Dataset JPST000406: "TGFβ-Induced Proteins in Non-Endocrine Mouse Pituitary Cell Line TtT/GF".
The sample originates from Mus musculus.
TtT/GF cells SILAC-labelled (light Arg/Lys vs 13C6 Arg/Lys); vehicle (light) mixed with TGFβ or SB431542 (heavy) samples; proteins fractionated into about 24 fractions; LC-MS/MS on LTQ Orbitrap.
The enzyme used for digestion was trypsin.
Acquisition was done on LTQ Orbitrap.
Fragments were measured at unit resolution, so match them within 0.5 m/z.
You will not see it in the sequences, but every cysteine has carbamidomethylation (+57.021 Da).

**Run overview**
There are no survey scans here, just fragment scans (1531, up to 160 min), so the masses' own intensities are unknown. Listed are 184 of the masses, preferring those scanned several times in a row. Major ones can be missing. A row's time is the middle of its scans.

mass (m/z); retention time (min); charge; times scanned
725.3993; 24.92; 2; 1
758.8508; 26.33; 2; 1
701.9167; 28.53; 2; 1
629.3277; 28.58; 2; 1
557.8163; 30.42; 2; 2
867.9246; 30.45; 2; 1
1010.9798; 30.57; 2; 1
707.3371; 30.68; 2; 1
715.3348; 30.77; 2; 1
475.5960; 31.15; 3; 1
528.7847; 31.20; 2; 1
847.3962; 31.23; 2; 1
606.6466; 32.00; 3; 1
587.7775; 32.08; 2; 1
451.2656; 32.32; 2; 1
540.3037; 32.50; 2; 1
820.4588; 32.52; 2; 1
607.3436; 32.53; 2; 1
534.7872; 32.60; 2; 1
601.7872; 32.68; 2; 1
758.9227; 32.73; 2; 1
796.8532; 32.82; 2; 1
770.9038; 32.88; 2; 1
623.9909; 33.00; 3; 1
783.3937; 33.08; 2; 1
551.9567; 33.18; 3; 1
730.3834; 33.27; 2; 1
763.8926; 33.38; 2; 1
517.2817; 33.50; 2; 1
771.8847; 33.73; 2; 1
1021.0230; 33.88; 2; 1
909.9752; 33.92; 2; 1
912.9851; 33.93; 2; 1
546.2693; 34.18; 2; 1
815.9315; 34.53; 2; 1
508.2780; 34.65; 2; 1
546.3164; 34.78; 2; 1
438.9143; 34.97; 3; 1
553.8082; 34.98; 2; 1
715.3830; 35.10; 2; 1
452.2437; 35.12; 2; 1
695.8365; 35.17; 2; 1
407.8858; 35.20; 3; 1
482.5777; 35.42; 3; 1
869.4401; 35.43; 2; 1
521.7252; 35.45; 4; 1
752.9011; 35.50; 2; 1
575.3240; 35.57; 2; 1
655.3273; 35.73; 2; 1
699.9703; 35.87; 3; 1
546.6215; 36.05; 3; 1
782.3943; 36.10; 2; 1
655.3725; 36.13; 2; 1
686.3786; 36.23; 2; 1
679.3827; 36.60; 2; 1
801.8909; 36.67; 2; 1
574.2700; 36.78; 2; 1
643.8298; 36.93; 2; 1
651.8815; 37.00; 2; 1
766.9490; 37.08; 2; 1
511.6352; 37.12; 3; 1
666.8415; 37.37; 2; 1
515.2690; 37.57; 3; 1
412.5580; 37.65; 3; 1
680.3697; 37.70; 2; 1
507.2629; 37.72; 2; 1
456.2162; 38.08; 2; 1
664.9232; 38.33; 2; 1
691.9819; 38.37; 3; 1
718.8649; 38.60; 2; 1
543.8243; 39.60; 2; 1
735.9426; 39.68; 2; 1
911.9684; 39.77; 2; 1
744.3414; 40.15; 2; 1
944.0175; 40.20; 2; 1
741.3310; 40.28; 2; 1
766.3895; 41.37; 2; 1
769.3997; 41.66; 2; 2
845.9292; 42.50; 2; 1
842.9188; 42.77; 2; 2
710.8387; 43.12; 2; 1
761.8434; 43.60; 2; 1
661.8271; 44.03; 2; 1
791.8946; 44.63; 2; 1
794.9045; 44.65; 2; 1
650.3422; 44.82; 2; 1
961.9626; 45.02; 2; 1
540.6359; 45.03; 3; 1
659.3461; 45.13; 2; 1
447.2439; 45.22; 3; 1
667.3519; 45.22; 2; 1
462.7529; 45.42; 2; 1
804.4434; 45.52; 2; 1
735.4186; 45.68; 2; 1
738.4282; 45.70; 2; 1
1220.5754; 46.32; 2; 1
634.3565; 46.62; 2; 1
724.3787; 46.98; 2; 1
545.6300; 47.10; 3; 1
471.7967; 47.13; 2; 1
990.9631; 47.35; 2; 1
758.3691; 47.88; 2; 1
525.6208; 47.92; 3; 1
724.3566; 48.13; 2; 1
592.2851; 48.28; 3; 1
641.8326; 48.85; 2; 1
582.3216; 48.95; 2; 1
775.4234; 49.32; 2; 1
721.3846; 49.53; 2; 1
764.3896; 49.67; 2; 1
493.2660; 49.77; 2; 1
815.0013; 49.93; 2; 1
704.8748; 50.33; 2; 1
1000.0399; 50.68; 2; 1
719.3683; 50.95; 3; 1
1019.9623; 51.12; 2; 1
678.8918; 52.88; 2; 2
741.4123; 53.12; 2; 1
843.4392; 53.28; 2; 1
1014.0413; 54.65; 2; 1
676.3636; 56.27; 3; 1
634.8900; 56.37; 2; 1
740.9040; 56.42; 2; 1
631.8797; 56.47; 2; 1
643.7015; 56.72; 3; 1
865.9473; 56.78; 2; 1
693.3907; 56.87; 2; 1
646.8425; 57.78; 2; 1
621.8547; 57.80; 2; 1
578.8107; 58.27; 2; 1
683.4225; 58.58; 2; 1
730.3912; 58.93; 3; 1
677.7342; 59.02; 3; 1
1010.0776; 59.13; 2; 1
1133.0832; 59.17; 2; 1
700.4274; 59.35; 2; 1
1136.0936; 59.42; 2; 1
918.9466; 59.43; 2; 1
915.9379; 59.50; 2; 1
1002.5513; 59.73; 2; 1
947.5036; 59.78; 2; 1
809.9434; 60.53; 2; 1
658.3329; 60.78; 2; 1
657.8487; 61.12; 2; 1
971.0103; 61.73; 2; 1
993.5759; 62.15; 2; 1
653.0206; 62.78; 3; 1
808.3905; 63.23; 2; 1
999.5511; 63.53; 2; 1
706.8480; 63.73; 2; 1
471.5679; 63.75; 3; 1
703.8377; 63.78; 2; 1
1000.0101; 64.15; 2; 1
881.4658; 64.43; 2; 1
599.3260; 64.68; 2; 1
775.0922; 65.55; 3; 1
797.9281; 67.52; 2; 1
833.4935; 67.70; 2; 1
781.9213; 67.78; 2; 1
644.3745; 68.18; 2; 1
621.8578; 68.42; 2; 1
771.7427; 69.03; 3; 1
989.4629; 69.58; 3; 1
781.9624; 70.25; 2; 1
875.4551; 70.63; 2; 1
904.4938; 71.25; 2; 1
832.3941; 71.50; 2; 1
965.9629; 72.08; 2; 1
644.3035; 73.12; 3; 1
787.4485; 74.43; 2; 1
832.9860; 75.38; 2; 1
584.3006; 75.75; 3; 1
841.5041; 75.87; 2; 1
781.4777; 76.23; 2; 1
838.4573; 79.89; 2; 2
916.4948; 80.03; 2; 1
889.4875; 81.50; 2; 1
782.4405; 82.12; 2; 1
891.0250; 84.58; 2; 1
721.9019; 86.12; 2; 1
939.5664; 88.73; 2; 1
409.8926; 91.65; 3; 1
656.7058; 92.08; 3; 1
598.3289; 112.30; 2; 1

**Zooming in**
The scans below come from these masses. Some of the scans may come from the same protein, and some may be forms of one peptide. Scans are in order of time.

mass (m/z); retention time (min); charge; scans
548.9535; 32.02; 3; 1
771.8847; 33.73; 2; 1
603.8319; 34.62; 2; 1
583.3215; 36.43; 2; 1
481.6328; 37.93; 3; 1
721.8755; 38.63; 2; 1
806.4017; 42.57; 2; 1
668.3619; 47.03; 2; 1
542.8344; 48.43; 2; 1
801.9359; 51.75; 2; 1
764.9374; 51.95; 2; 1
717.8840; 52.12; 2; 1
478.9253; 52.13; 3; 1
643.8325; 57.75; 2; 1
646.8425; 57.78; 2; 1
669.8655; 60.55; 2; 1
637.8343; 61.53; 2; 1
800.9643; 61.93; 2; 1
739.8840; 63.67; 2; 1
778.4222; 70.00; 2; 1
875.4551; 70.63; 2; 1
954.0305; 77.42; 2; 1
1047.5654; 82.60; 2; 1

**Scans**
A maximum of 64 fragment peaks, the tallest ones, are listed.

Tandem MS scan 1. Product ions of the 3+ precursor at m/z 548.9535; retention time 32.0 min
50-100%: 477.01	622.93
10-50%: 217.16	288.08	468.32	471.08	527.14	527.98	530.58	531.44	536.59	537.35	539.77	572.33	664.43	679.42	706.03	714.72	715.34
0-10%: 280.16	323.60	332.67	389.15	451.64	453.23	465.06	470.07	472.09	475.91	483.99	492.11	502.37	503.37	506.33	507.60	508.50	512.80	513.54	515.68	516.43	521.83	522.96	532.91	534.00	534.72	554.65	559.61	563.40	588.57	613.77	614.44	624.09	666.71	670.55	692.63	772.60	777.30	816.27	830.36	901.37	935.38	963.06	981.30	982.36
Annotation: 217.16 is b_2; 288.08 is b_3; 332.67 is y_6++; 453.23 is y_4-NH3 or y_13+++; 468.32 is y_9++; 477.01 is y_14+++; 502.37 is b_5; 527.14 is y_5; 536.59 is y_10++; 572.33 is y_11++; 622.93 is y_12++; 664.43 is y_6; 670.55 is y_13-H2O++; 679.42 is y_13++; 706.03 is y_14-H2O++; 714.72 is y_14++; 772.60 is y_15++; 777.30 is y_7; 935.38 is y_9
Top hit: TDALTAHSAIHGTTSR(+6)
P(correct): 0.99
Protein: SUN domain-containing protein 1 (Sun1, Q9D666)

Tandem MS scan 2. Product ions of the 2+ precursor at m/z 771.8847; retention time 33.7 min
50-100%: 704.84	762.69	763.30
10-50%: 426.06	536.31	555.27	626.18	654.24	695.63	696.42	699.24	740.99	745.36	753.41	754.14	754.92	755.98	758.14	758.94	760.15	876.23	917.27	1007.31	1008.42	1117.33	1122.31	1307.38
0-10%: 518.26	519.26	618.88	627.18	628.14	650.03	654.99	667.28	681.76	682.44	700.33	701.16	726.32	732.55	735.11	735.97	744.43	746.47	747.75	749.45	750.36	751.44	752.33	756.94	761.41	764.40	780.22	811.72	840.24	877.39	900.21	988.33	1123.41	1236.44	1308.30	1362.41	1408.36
Annotation: 426.06 is y_3; 518.26 is b_5-H2O; 519.26 is b_5-NH3; 536.31 is b_5; 555.27 is y_4; 618.88 is y_10++; 626.18 is y_5; 627.18 is y_5 13C; 650.03 is b_6-NH3; 654.24 is y_11++; 667.28 is b_6; 704.84 is y_12++; 762.69 is parent-H2O++; 780.22 is b_7; 876.23 is y_7; 877.39 is y_7 13C; 900.21 is b_8-NH3; 917.27 is b_8; 988.33 is b_9; 1007.31 is y_8; 1008.42 is y_8 13C; 1117.33 is b_10; 1122.31 is y_9; 1123.41 is y_9 13C; 1236.44 is y_10; 1307.38 is y_11; 1308.30 is y_11 13C; 1362.41 is b_12; 1408.36 is y_12
Top hit: K(+6)TANDMIHAENMR(+6)
P(correct): 0.99
Protein: Moesin (Msn, P26041)

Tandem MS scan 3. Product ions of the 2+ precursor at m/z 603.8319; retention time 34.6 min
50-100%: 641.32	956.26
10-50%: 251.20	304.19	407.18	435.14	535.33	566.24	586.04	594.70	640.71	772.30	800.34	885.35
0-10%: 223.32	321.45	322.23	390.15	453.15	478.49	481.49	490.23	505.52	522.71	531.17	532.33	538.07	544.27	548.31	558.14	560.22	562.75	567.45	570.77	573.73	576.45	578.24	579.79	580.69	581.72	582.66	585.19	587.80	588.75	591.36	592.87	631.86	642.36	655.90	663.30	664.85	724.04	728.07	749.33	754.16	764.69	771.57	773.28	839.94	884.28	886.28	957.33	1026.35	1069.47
Annotation: 251.20 is b_2; 304.19 is b_3-H2O; 322.23 is b_3; 407.18 is y_3; 435.14 is b_4; 535.33 is y_9++; 544.27 is y_4; 566.24 is b_5; 594.70 is parent-H2O++; 641.32 is y_5; 642.36 is y_5 13C; 663.30 is b_6; 772.30 is y_6; 773.28 is y_6 13C; 800.34 is b_7; 885.35 is y_7; 886.28 is y_7 13C; 956.26 is y_8; 957.33 is y_8 13C; 1026.35 is b_9; 1069.47 is y_9
Top hit: HLALMPHPER(+6)
P(correct): 0.99
Protein: Phosphoribosylformylglycinamidine synthase (Pfas, Q5SUR0)

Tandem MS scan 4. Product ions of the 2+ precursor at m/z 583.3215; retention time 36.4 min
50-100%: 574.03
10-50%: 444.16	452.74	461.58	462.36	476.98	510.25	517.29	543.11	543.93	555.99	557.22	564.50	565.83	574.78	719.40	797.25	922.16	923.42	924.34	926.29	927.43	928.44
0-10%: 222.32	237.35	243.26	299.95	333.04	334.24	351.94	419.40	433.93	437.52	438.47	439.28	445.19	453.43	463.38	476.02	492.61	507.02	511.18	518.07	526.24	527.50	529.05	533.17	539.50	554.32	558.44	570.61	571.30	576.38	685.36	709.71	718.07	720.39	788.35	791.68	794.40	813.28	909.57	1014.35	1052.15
Annotation: 243.26 is b_2; 299.95 is b_3; 433.93 is y_7++; 462.36 is y_8++; 574.03 is parent-H2O++; 685.36 is b_6; 719.40 is y_6; 720.39 is y_6 13C; 813.28 is b_7; 923.42 is y_8; 926.29 is b_8
Top hit: LEGFHTQISK(+6)
P(correct): 0.99
Protein: Proteasome activator complex subunit 1 (Psme1, P97371)

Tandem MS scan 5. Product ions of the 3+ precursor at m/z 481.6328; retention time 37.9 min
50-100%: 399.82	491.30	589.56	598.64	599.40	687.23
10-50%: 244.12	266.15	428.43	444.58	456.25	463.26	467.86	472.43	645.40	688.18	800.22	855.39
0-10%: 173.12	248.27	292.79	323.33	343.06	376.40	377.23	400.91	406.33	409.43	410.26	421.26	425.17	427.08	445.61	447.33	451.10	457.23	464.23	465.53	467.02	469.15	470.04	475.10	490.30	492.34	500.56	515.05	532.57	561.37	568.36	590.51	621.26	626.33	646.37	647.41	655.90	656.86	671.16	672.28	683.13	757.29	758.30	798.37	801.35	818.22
Annotation: 266.15 is y_2; 377.23 is y_3-H2O; 399.82 is b_7++; 428.43 is y_7++; 456.25 is b_8++; 463.26 is a_4; 491.30 is b_4; 492.34 is b_4 13C; 589.56 is b_10++; 598.64 is y_10++; 645.40 is y_5; 646.37 is y_5 13C; 758.30 is y_6; 798.37 is b_7; 855.39 is y_7
Top hit: LK(+6)QDPPIIHELK(+6)
P(correct): 0.99
Protein: DnaJ homolog subfamily B member 4 (Dnajb4, Q9D832)

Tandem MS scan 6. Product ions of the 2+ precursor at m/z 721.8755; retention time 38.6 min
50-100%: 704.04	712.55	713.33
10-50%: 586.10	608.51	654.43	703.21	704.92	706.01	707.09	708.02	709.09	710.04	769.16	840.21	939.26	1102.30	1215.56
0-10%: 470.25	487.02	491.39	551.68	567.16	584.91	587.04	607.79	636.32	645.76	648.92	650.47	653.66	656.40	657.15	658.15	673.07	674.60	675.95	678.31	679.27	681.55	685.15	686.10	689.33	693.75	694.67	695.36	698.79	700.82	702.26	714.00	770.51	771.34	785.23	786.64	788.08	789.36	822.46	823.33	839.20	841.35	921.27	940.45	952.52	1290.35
Annotation: 487.02 is b_4-NH3; 567.16 is y_4; 586.10 is b_5-NH3; 587.04 is b_5-NH3 13C; 608.51 is y_10++; 654.43 is y_5; 657.15 is b_6-NH3; 658.15 is b_6-NH3 13C; 712.55 is parent-H2O++; 769.16 is y_6; 771.34 is b_7-H2O; 789.36 is b_7; 840.21 is y_7; 841.35 is y_7 13C; 921.27 is y_8-H2O; 939.26 is y_8; 940.45 is y_8 13C; 1102.30 is y_9; 1215.56 is y_10; 1290.35 is b_11
Top hit: QVLYVADSYNHK(+6)
P(correct): 0.99
Protein: NHL repeat-containing protein 2 (Nhlrc2, Q8BZW8)

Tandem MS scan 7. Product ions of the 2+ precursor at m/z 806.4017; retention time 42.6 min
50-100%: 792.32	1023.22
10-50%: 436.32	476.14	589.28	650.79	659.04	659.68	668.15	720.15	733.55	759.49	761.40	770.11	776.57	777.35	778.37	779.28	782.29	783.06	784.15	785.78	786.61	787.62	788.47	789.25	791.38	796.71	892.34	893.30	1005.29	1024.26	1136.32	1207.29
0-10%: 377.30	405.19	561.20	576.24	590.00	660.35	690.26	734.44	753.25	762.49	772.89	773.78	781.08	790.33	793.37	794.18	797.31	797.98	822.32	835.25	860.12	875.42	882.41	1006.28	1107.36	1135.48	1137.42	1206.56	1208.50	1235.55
Annotation: 405.19 is b_3; 476.14 is b_4; 561.20 is a_5; 576.24 is y_5; 589.28 is b_5; 668.15 is y_12++; 690.26 is y_6; 720.15 is b_6; 777.35 is y_7; 778.37 is y_7 13C; 797.31 is parent-H2O++; 835.25 is b_7; 892.34 is y_8; 893.30 is y_8 13C; 1005.29 is y_9-H2O; 1023.22 is y_9; 1024.26 is y_9 13C; 1107.36 is b_10; 1136.32 is y_10; 1137.42 is y_10 13C; 1207.29 is y_11; 1235.55 is b_11
Top hit: YLQAIMDSNAQSHK(+6)
P(correct): 0.99
Protein: Phosphatidylinositol-3,5-bisphosphate 3-phosphatase MTMR2 (Mtmr2, Q9Z2D1)

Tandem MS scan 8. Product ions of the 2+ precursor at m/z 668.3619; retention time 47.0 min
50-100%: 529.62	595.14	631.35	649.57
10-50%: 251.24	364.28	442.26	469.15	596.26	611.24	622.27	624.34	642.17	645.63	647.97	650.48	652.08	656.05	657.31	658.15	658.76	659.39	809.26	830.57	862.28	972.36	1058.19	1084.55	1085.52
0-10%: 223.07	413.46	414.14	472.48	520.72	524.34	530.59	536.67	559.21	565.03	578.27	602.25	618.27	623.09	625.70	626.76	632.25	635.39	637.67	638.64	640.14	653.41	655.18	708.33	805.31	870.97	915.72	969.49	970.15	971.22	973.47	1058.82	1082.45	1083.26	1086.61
Annotation: 223.07 is a_2; 251.24 is b_2; 364.28 is b_3; 578.27 is y_5-NH3 or b_10++; 595.14 is y_5; 596.26 is y_5 13C; 708.33 is y_6; 809.26 is y_7; 972.36 is y_8; 973.47 is y_8 13C; 1084.55 is b_9; 1085.52 is y_9; 1086.61 is y_9 13C
Top hit: IHLYTLNDNAR(+6)
P(correct): 0.99
Protein: Fibronectin (Fn1, P11276)

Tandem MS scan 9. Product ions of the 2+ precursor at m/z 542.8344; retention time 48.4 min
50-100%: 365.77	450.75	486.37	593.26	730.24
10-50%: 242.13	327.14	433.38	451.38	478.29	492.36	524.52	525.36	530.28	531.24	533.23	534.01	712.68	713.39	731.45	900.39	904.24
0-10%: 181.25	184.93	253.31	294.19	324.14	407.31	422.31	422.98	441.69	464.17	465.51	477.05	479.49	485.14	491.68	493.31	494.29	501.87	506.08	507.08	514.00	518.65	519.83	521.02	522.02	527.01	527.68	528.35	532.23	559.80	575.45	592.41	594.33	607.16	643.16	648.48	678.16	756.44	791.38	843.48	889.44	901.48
Annotation: 181.25 is y_1; 184.93 is b_2; 242.13 is b_3; 294.19 is y_2; 327.14 is a_4; 365.77 is y_6++; 407.31 is y_3; 422.31 is y_7++; 450.75 is y_8++; 478.29 is y_4; 479.49 is y_4 13C; 486.37 is y_9++; 492.36 is b_5; 493.31 is b_5 13C; 534.01 is parent-H2O++; 593.26 is y_5; 594.33 is y_5 13C; 607.16 is b_6; 678.16 is b_7; 713.39 is y_6-NH3; 730.24 is y_6; 791.38 is b_8; 843.48 is y_7; 900.39 is y_8; 901.48 is y_8 13C; 904.24 is b_9
Top hit: LAGLHDAILR(+6)
P(correct): 0.99
Protein: Iron-sulfur clusters transporter ABCB7, mitochondrial (Abcb7, Q61102)

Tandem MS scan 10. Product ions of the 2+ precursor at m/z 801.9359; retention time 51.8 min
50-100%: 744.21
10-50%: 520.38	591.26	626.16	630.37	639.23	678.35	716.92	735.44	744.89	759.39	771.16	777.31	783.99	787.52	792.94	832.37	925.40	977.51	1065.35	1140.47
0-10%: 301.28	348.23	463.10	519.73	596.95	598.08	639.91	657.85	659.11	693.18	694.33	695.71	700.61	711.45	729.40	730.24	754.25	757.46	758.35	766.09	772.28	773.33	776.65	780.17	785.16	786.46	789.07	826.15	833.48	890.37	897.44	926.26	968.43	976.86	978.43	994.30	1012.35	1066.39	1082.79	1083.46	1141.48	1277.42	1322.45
Annotation: 463.10 is b_4; 520.38 is y_5; 591.26 is y_6; 626.16 is b_5; 630.37 is y_12-H2O++; 639.23 is y_12++; 678.35 is y_7; 695.71 is y_13++; 735.44 is y_14-H2O++; 744.21 is y_14++; 759.39 is y_8-H2O; 777.31 is y_8; 792.94 is parent-H2O++; 890.37 is y_9; 897.44 is a_8; 925.40 is b_8; 926.26 is b_8 13C; 977.51 is y_10; 978.43 is y_10 13C; 1012.35 is b_9; 1083.46 is b_10; 1140.47 is y_11; 1141.48 is y_11 13C; 1322.45 is b_13
Top hit: DPLHYSIVSAPAAQK(+6)
P(correct): 0.99
Protein: D-glutamate cyclase, mitochondrial (Dglucy, Q8BH86)

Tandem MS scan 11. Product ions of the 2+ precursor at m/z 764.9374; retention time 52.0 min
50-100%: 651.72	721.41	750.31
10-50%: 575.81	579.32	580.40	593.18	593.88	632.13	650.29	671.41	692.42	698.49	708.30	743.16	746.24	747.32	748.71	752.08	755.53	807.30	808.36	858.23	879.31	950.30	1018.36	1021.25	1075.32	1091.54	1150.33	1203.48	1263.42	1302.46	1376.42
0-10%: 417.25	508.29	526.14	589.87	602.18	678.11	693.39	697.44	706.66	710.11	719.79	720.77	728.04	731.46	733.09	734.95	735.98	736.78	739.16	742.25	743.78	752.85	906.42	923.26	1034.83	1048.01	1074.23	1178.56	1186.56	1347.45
Annotation: 508.29 is y_4; 575.81 is b_11++; 579.32 is y_5; 593.18 is y_11-H2O++; 602.18 is y_11++; 632.13 is b_12++ or y_6-H2O; 650.29 is y_6; 651.72 is y_12++; 708.30 is y_13++; 721.41 is y_7; 755.53 is parent-H2O++; 858.23 is y_8; 879.31 is b_8; 950.30 is b_9; 1018.36 is y_9; 1021.25 is b_10; 1075.32 is y_10; 1150.33 is b_11; 1203.48 is y_11; 1263.42 is b_12; 1302.46 is y_12; 1376.42 is b_13
Top hit: ILVQGCHAAAELIK(+6)
P(correct): 0.99
Protein: Beta-2-syntrophin (Sntb2, Q61235)

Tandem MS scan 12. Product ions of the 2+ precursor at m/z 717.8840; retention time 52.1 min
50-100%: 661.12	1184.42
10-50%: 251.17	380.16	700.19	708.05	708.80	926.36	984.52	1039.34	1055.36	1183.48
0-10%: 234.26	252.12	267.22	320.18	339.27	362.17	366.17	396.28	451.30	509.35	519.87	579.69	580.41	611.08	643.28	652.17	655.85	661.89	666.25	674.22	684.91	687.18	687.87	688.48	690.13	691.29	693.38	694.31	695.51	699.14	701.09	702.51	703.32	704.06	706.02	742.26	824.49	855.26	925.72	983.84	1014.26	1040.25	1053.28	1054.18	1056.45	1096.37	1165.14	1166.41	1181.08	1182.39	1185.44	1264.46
Annotation: 251.17 is b_2; 339.27 is y_3; 362.17 is b_3-H2O; 380.16 is b_3; 396.28 is y_4; 451.30 is b_4; 509.35 is y_5; 580.41 is y_6; 611.08 is b_5; 661.12 is y_12++; 693.38 is y_7; 694.31 is y_7 13C; 708.80 is parent-H2O++; 742.26 is b_6; 824.49 is y_8; 855.26 is b_7; 926.36 is b_8; 984.52 is y_9; 1039.34 is b_9; 1040.25 is b_9 13C; 1055.36 is y_10; 1056.45 is y_10 13C; 1096.37 is b_10; 1166.41 is y_11-H2O or b_11-NH3; 1183.48 is b_11; 1184.42 is y_11; 1185.44 is y_11 13C; 1264.46 is b_12-H2O
Top hit: IHEACMLALGSVK(+6)
P(correct): 0.99
Protein: Importin-9 (Ipo9, Q91YE6)

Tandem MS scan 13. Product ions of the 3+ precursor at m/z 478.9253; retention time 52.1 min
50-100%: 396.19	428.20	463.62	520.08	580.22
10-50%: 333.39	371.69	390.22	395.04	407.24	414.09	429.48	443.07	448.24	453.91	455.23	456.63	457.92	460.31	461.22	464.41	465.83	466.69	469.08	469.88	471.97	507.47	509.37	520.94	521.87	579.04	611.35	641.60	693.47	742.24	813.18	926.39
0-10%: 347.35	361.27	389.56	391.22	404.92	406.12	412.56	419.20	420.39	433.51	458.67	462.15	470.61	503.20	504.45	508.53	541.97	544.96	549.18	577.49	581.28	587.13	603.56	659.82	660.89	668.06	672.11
Same neutral mass as scan 12, in a different charge state and at about the same time. Recurring here: scan 12's b_6, b_8, y_4, y_5, y_6 and y_7.
Annotation: 347.35 is y_7++; 371.69 is b_6++; 396.19 is y_4; 428.20 is b_7++; 463.62 is b_8++; 509.37 is y_5; 520.08 is b_9++; 549.18 is b_10++; 580.22 is y_6; 581.28 is y_6 13C; 693.47 is y_7; 742.24 is b_6; 926.39 is b_8
Top hit: IHEACMLALGSVK(+6)
P(correct): 0.99
Protein: Importin-9 (Ipo9, Q91YE6)

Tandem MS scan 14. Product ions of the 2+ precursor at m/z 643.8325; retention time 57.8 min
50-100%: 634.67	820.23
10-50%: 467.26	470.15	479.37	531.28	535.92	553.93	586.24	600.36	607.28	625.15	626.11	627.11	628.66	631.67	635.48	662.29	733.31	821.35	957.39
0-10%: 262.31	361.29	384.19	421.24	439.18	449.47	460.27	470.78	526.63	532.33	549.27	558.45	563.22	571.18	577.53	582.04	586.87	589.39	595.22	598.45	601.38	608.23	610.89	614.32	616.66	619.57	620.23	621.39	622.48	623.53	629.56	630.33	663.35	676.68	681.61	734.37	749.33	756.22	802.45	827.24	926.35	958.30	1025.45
Annotation: 439.18 is a_4; 460.27 is y_4; 467.26 is b_4; 470.15 is y_9-H2O++; 479.37 is y_9++; 531.28 is y_5; 532.33 is y_5 13C; 535.92 is y_10++; 586.24 is y_11++; 607.28 is b_6-H2O; 608.23 is b_6-H2O 13C; 625.15 is b_6; 634.67 is parent-H2O++; 662.29 is y_6; 663.35 is y_6 13C; 733.31 is y_7; 734.37 is y_7 13C; 756.22 is b_7; 820.23 is y_8; 821.35 is y_8 13C; 827.24 is b_8; 926.35 is b_9; 957.39 is y_9; 958.30 is y_9 13C; 1025.45 is b_10
Top hit: DTLHSAMAVVSR
P(correct): 0.99
Protein: E3 ubiquitin-protein ligase HECTD1 (Hectd1, Q69ZR2)

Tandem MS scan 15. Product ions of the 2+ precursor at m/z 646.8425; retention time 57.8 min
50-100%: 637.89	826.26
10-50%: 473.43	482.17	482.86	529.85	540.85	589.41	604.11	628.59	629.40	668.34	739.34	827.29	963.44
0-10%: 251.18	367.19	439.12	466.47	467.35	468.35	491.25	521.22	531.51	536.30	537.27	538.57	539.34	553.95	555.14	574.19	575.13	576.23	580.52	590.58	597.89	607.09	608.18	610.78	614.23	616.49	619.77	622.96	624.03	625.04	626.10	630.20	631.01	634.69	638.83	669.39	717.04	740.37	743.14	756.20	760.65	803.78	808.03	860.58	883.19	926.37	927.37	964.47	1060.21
Relative to scan 14, this peptide measures about 6.02 Da heavier. The peaks in common include scan 14's b_7 and b_9. Shifted by that mass: that scan's y_4 to 466.47, y_5 to 537.27, y_6 to 668.34, y_7 to 739.34, y_8 to 826.26.
Annotation: 367.19 is y_3; 439.12 is a_4; 466.47 is y_4; 473.43 is y_9-H2O++; 482.17 is y_9++; 529.85 is y_10-H2O++; 536.30 is b_5-H2O; 537.27 is y_5; 553.95 is b_5; 580.52 is y_11-H2O++; 589.41 is y_11++; 637.89 is parent-H2O++; 668.34 is y_6; 669.39 is y_6 13C; 739.34 is y_7; 740.37 is y_7 13C; 756.20 is b_7; 826.26 is y_8; 926.37 is b_9; 927.37 is b_9 13C; 963.44 is y_9; 964.47 is y_9 13C
Top hit: DTLHSAMAVVSR(+6)
P(correct): 0.99
Protein: E3 ubiquitin-protein ligase HECTD1 (Hectd1, Q69ZR2)

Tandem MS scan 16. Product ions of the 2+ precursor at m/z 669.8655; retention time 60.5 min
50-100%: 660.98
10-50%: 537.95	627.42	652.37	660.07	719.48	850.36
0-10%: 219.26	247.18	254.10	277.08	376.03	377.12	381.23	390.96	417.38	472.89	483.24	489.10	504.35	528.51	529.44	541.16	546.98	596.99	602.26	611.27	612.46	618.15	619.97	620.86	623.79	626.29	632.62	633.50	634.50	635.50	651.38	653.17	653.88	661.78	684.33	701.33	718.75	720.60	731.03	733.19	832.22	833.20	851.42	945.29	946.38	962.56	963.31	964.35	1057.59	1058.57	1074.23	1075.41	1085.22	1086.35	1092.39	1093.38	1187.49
Annotation: 254.10 is y_2; 376.03 is b_3; 377.12 is b_3 13C; 390.96 is y_3; 489.10 is b_4; 504.35 is y_4; 537.95 is y_9-H2O++; 546.98 is y_9++; 618.15 is y_5; 619.97 is b_5 or y_10++; 660.98 is parent-H2O++; 701.33 is y_6-H2O; 719.48 is y_6; 720.60 is y_6 13C; 832.22 is y_7-H2O; 850.36 is y_7; 851.42 is y_7 13C; 945.29 is y_8-H2O; 963.31 is y_8; 1075.41 is y_9-NH3; 1085.22 is b_9; 1086.35 is b_9 13C; 1092.39 is y_9; 1093.38 is y_9 13C
Top hit: VFELMTNLHTK(+6)
P(correct): 0.99
Protein: Proteasome activator complex subunit 1 (Psme1, P97371)

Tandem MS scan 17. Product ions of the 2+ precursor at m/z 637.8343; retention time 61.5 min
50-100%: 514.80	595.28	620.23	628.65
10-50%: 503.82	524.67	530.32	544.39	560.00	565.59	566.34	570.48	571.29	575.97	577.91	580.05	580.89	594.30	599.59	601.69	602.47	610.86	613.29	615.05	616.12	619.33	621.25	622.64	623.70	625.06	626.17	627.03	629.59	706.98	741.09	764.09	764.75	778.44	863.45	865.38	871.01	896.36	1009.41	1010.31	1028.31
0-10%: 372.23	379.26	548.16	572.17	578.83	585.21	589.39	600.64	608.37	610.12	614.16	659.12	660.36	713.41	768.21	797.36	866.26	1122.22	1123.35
Annotation: 379.26 is y_3; 514.80 is y_8++; 580.05 is y_9++; 628.65 is parent-H2O++; 778.44 is y_6; 797.36 is b_6; 865.38 is y_7; 866.26 is y_7 13C; 896.36 is b_7; 1009.41 is b_8; 1010.31 is b_8 13C; 1028.31 is y_8
Top hit: DMYSHYVLLK(+6)
P(correct): 0.99
Protein: Mid1-interacting protein 1 (Mid1ip1, Q9CQ20)

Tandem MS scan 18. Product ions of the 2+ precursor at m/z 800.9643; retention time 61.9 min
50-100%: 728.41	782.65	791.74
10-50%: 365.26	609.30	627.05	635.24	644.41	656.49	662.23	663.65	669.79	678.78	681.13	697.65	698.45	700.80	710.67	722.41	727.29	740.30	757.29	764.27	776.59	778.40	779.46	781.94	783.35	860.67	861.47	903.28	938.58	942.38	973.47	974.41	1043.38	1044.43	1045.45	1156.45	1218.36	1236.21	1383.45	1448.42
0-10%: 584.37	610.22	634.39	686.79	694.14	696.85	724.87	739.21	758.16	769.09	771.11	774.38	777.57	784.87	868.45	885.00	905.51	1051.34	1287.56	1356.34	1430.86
Annotation: 365.26 is y_3; 584.37 is y_5-NH3; 627.05 is b_7; 644.41 is y_12++; 698.45 is y_6; 700.80 is y_13++; 724.87 is b_14++; 740.30 is b_8; 791.74 is parent-H2O++; 861.47 is y_7; 903.28 is b_9; 974.41 is y_8; 1045.45 is y_9; 1156.45 is y_10-NH3; 1218.36 is b_12-H2O; 1287.56 is y_12
Top hit: EALGGQALYPHVLVK(+6)
P(correct): 0.99
Protein: Heterogeneous nuclear ribonucleoprotein U-like protein 1 (Hnrnpul1, Q8VDM6)

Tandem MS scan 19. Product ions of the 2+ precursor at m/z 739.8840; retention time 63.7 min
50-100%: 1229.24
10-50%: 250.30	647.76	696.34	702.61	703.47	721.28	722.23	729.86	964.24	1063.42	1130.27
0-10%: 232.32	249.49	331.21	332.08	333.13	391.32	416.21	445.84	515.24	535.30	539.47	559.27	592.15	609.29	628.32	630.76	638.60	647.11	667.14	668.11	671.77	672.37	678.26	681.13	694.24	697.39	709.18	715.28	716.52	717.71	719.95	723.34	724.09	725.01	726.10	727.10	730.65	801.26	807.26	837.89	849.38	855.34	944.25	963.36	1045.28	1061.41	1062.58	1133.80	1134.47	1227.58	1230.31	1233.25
Annotation: 250.30 is y_2; 332.08 is y_3-NH3; 416.21 is b_4; 515.24 is b_5; 535.30 is y_4; 647.76 is y_10++; 672.37 is y_5; 678.26 is b_6; 801.26 is y_6; 807.26 is b_7; 944.25 is b_8; 964.24 is y_7; 1063.42 is y_8; 1130.27 is b_9; 1134.47 is y_9; 1229.24 is b_10; 1230.31 is b_10 13C
Top hit: ALCAVYEHWVPK(+6)
P(correct): 0.99
Protein: UDP-glucose 6-dehydrogenase (Ugdh, O70475)

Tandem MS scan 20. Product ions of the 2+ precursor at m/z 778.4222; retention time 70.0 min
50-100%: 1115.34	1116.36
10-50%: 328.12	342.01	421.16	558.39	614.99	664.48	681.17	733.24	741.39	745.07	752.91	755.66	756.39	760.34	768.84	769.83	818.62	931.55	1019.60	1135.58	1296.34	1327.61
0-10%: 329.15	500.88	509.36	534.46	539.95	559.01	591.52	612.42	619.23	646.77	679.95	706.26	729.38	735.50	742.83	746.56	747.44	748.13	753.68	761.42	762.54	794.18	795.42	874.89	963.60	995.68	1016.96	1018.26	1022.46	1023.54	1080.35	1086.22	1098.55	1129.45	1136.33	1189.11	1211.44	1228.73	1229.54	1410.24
Annotation: 328.12 is b_3; 421.16 is y_3; 558.39 is y_9++; 614.99 is y_10++; 664.48 is y_11++; 681.17 is y_5; 931.55 is y_7; 1018.26 is y_8; 1022.46 is b_9; 1023.54 is b_9 13C; 1098.55 is y_9-NH3; 1115.34 is y_9; 1116.36 is y_9 13C; 1135.58 is b_10; 1228.73 is y_10; 1327.61 is y_11
Top hit: VEVLPSHLFLCNK
P(correct): 0.99
Protein: Volume-regulated anion channel subunit LRRC8C (Lrrc8c, Q8R502)

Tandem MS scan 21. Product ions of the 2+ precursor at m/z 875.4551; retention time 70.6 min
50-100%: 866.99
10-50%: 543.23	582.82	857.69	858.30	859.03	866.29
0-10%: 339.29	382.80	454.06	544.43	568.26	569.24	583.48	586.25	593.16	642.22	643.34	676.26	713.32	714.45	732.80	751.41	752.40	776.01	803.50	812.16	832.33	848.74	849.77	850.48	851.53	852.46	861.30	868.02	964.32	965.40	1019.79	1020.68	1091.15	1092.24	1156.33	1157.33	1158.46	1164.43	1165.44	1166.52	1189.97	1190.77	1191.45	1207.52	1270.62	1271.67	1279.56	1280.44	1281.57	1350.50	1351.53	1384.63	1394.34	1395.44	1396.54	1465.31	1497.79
Annotation: 339.29 is y_3; 543.23 is y_5; 568.26 is b_6-H2O; 582.82 is y_11++; 586.25 is b_6; 642.22 is y_6; 643.34 is y_6 13C; 713.32 is y_7; 714.45 is y_7 13C; 776.01 is y_15++; 832.33 is y_8-H2O; 850.48 is y_8; 851.53 is y_8 13C; 866.29 is parent-H2O++; 964.32 is y_9; 965.40 is y_9 13C; 1164.43 is y_11; 1165.44 is y_11 13C; 1207.52 is b_12; 1279.56 is y_12; 1280.44 is y_12 13C
Top hit: QASLADSLNHAVGFASR(+6)
P(correct): 0.99
Protein: Exportin-T (Xpot, Q9CRT8)

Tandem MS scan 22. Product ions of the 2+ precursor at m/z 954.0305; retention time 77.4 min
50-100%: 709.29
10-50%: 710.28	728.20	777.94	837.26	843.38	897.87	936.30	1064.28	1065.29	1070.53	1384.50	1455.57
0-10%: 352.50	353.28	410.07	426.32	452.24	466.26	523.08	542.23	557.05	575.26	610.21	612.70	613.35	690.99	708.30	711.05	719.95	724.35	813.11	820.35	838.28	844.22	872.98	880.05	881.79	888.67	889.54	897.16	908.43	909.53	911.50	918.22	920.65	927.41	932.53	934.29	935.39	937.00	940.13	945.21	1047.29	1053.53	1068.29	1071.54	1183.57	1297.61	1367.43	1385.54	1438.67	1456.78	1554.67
Annotation: no assignments
Top hit: not identified

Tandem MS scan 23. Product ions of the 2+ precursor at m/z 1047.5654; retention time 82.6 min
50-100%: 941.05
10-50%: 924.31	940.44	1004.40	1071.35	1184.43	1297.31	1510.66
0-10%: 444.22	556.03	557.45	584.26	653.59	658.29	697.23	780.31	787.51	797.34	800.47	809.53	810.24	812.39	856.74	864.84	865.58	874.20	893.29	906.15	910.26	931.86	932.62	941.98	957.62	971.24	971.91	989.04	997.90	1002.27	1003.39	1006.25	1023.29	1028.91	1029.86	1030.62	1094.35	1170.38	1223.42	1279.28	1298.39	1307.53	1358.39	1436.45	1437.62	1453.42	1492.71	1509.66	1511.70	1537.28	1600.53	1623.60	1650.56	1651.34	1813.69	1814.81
Annotation: 444.22 is y_3; 556.03 is a_5; 658.29 is y_5; 780.31 is b_8-NH3; 797.34 is b_8; 812.39 is y_14++; 893.29 is b_9-NH3; 906.15 is y_7-H2O; 910.26 is b_9; 924.31 is y_7; 931.86 is y_16-H2O++; 941.05 is y_16++; 997.90 is y_17++; 1006.25 is b_10-NH3; 1023.29 is b_10; 1071.35 is y_8; 1170.38 is b_11; 1184.43 is y_9; 1297.31 is y_10; 1298.39 is y_10 13C; 1307.53 is b_12; 1436.45 is b_13; 1437.62 is b_13 13C; 1492.71 is y_13-H2O; 1509.66 is a_14; 1510.66 is y_13; 1511.70 is y_13 13C; 1623.60 is y_14; 1650.56 is b_15; 1813.69 is b_16; 1814.81 is b_16 13C
Top hit: VNPCIGGVILFHETLYQK(+6)
P(correct): 0.99
Protein: Fructose-bisphosphate aldolase A (Aldoa, P05064)

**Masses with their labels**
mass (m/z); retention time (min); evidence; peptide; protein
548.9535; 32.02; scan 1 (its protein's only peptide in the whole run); TDALTAHSAIHGTTSR(+6); Sun1 (rests on one peptide)
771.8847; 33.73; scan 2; K(+6)TANDMIHAENMR(+6); Msn
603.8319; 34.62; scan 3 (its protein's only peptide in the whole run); HLALMPHPER(+6); Pfas (rests on one peptide)
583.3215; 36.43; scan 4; LEGFHTQISK(+6); Psme1
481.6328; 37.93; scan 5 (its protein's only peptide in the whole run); LK(+6)QDPPIIHELK(+6); Dnajb4 (rests on one peptide)
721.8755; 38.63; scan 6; QVLYVADSYNHK(+6); Nhlrc2
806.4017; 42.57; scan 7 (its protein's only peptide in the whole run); YLQAIMDSNAQSHK(+6); Mtmr2 (rests on one peptide)
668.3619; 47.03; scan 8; IHLYTLNDNAR(+6); Fn1
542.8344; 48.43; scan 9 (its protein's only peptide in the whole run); LAGLHDAILR(+6); Abcb7 (rests on one peptide)
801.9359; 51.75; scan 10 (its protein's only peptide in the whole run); DPLHYSIVSAPAAQK(+6); Dglucy (rests on one peptide)
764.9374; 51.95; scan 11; ILVQGCHAAAELIK(+6); Sntb2
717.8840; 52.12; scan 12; IHEACMLALGSVK(+6); Ipo9
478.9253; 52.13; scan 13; IHEACMLALGSVK(+6); Ipo9
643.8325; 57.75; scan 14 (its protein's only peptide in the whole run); DTLHSAMAVVSR; Hectd1 (rests on one peptide)
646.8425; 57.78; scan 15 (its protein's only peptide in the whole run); DTLHSAMAVVSR(+6); Hectd1 (rests on one peptide)
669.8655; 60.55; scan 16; VFELMTNLHTK(+6); Psme1
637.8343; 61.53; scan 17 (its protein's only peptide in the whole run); DMYSHYVLLK(+6); Mid1ip1 (rests on one peptide)
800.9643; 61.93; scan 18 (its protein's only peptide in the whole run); EALGGQALYPHVLVK(+6); Hnrnpul1 (rests on one peptide)
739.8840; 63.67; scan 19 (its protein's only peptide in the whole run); ALCAVYEHWVPK(+6); Ugdh (rests on one peptide)
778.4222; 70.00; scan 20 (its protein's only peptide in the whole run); VEVLPSHLFLCNK; Lrrc8c (rests on one peptide)
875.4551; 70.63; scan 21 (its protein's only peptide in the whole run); QASLADSLNHAVGFASR(+6); Xpot (rests on one peptide)
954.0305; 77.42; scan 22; unknown; -
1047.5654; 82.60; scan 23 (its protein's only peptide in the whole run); VNPCIGGVILFHETLYQK(+6); Aldoa (rests on one peptide)

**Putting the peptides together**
- Scans 4 and 16: 2 peptides of Proteasome activator complex subunit 1 (Psme1, P97371). These scans cover residues 156-176 of its 249 residues.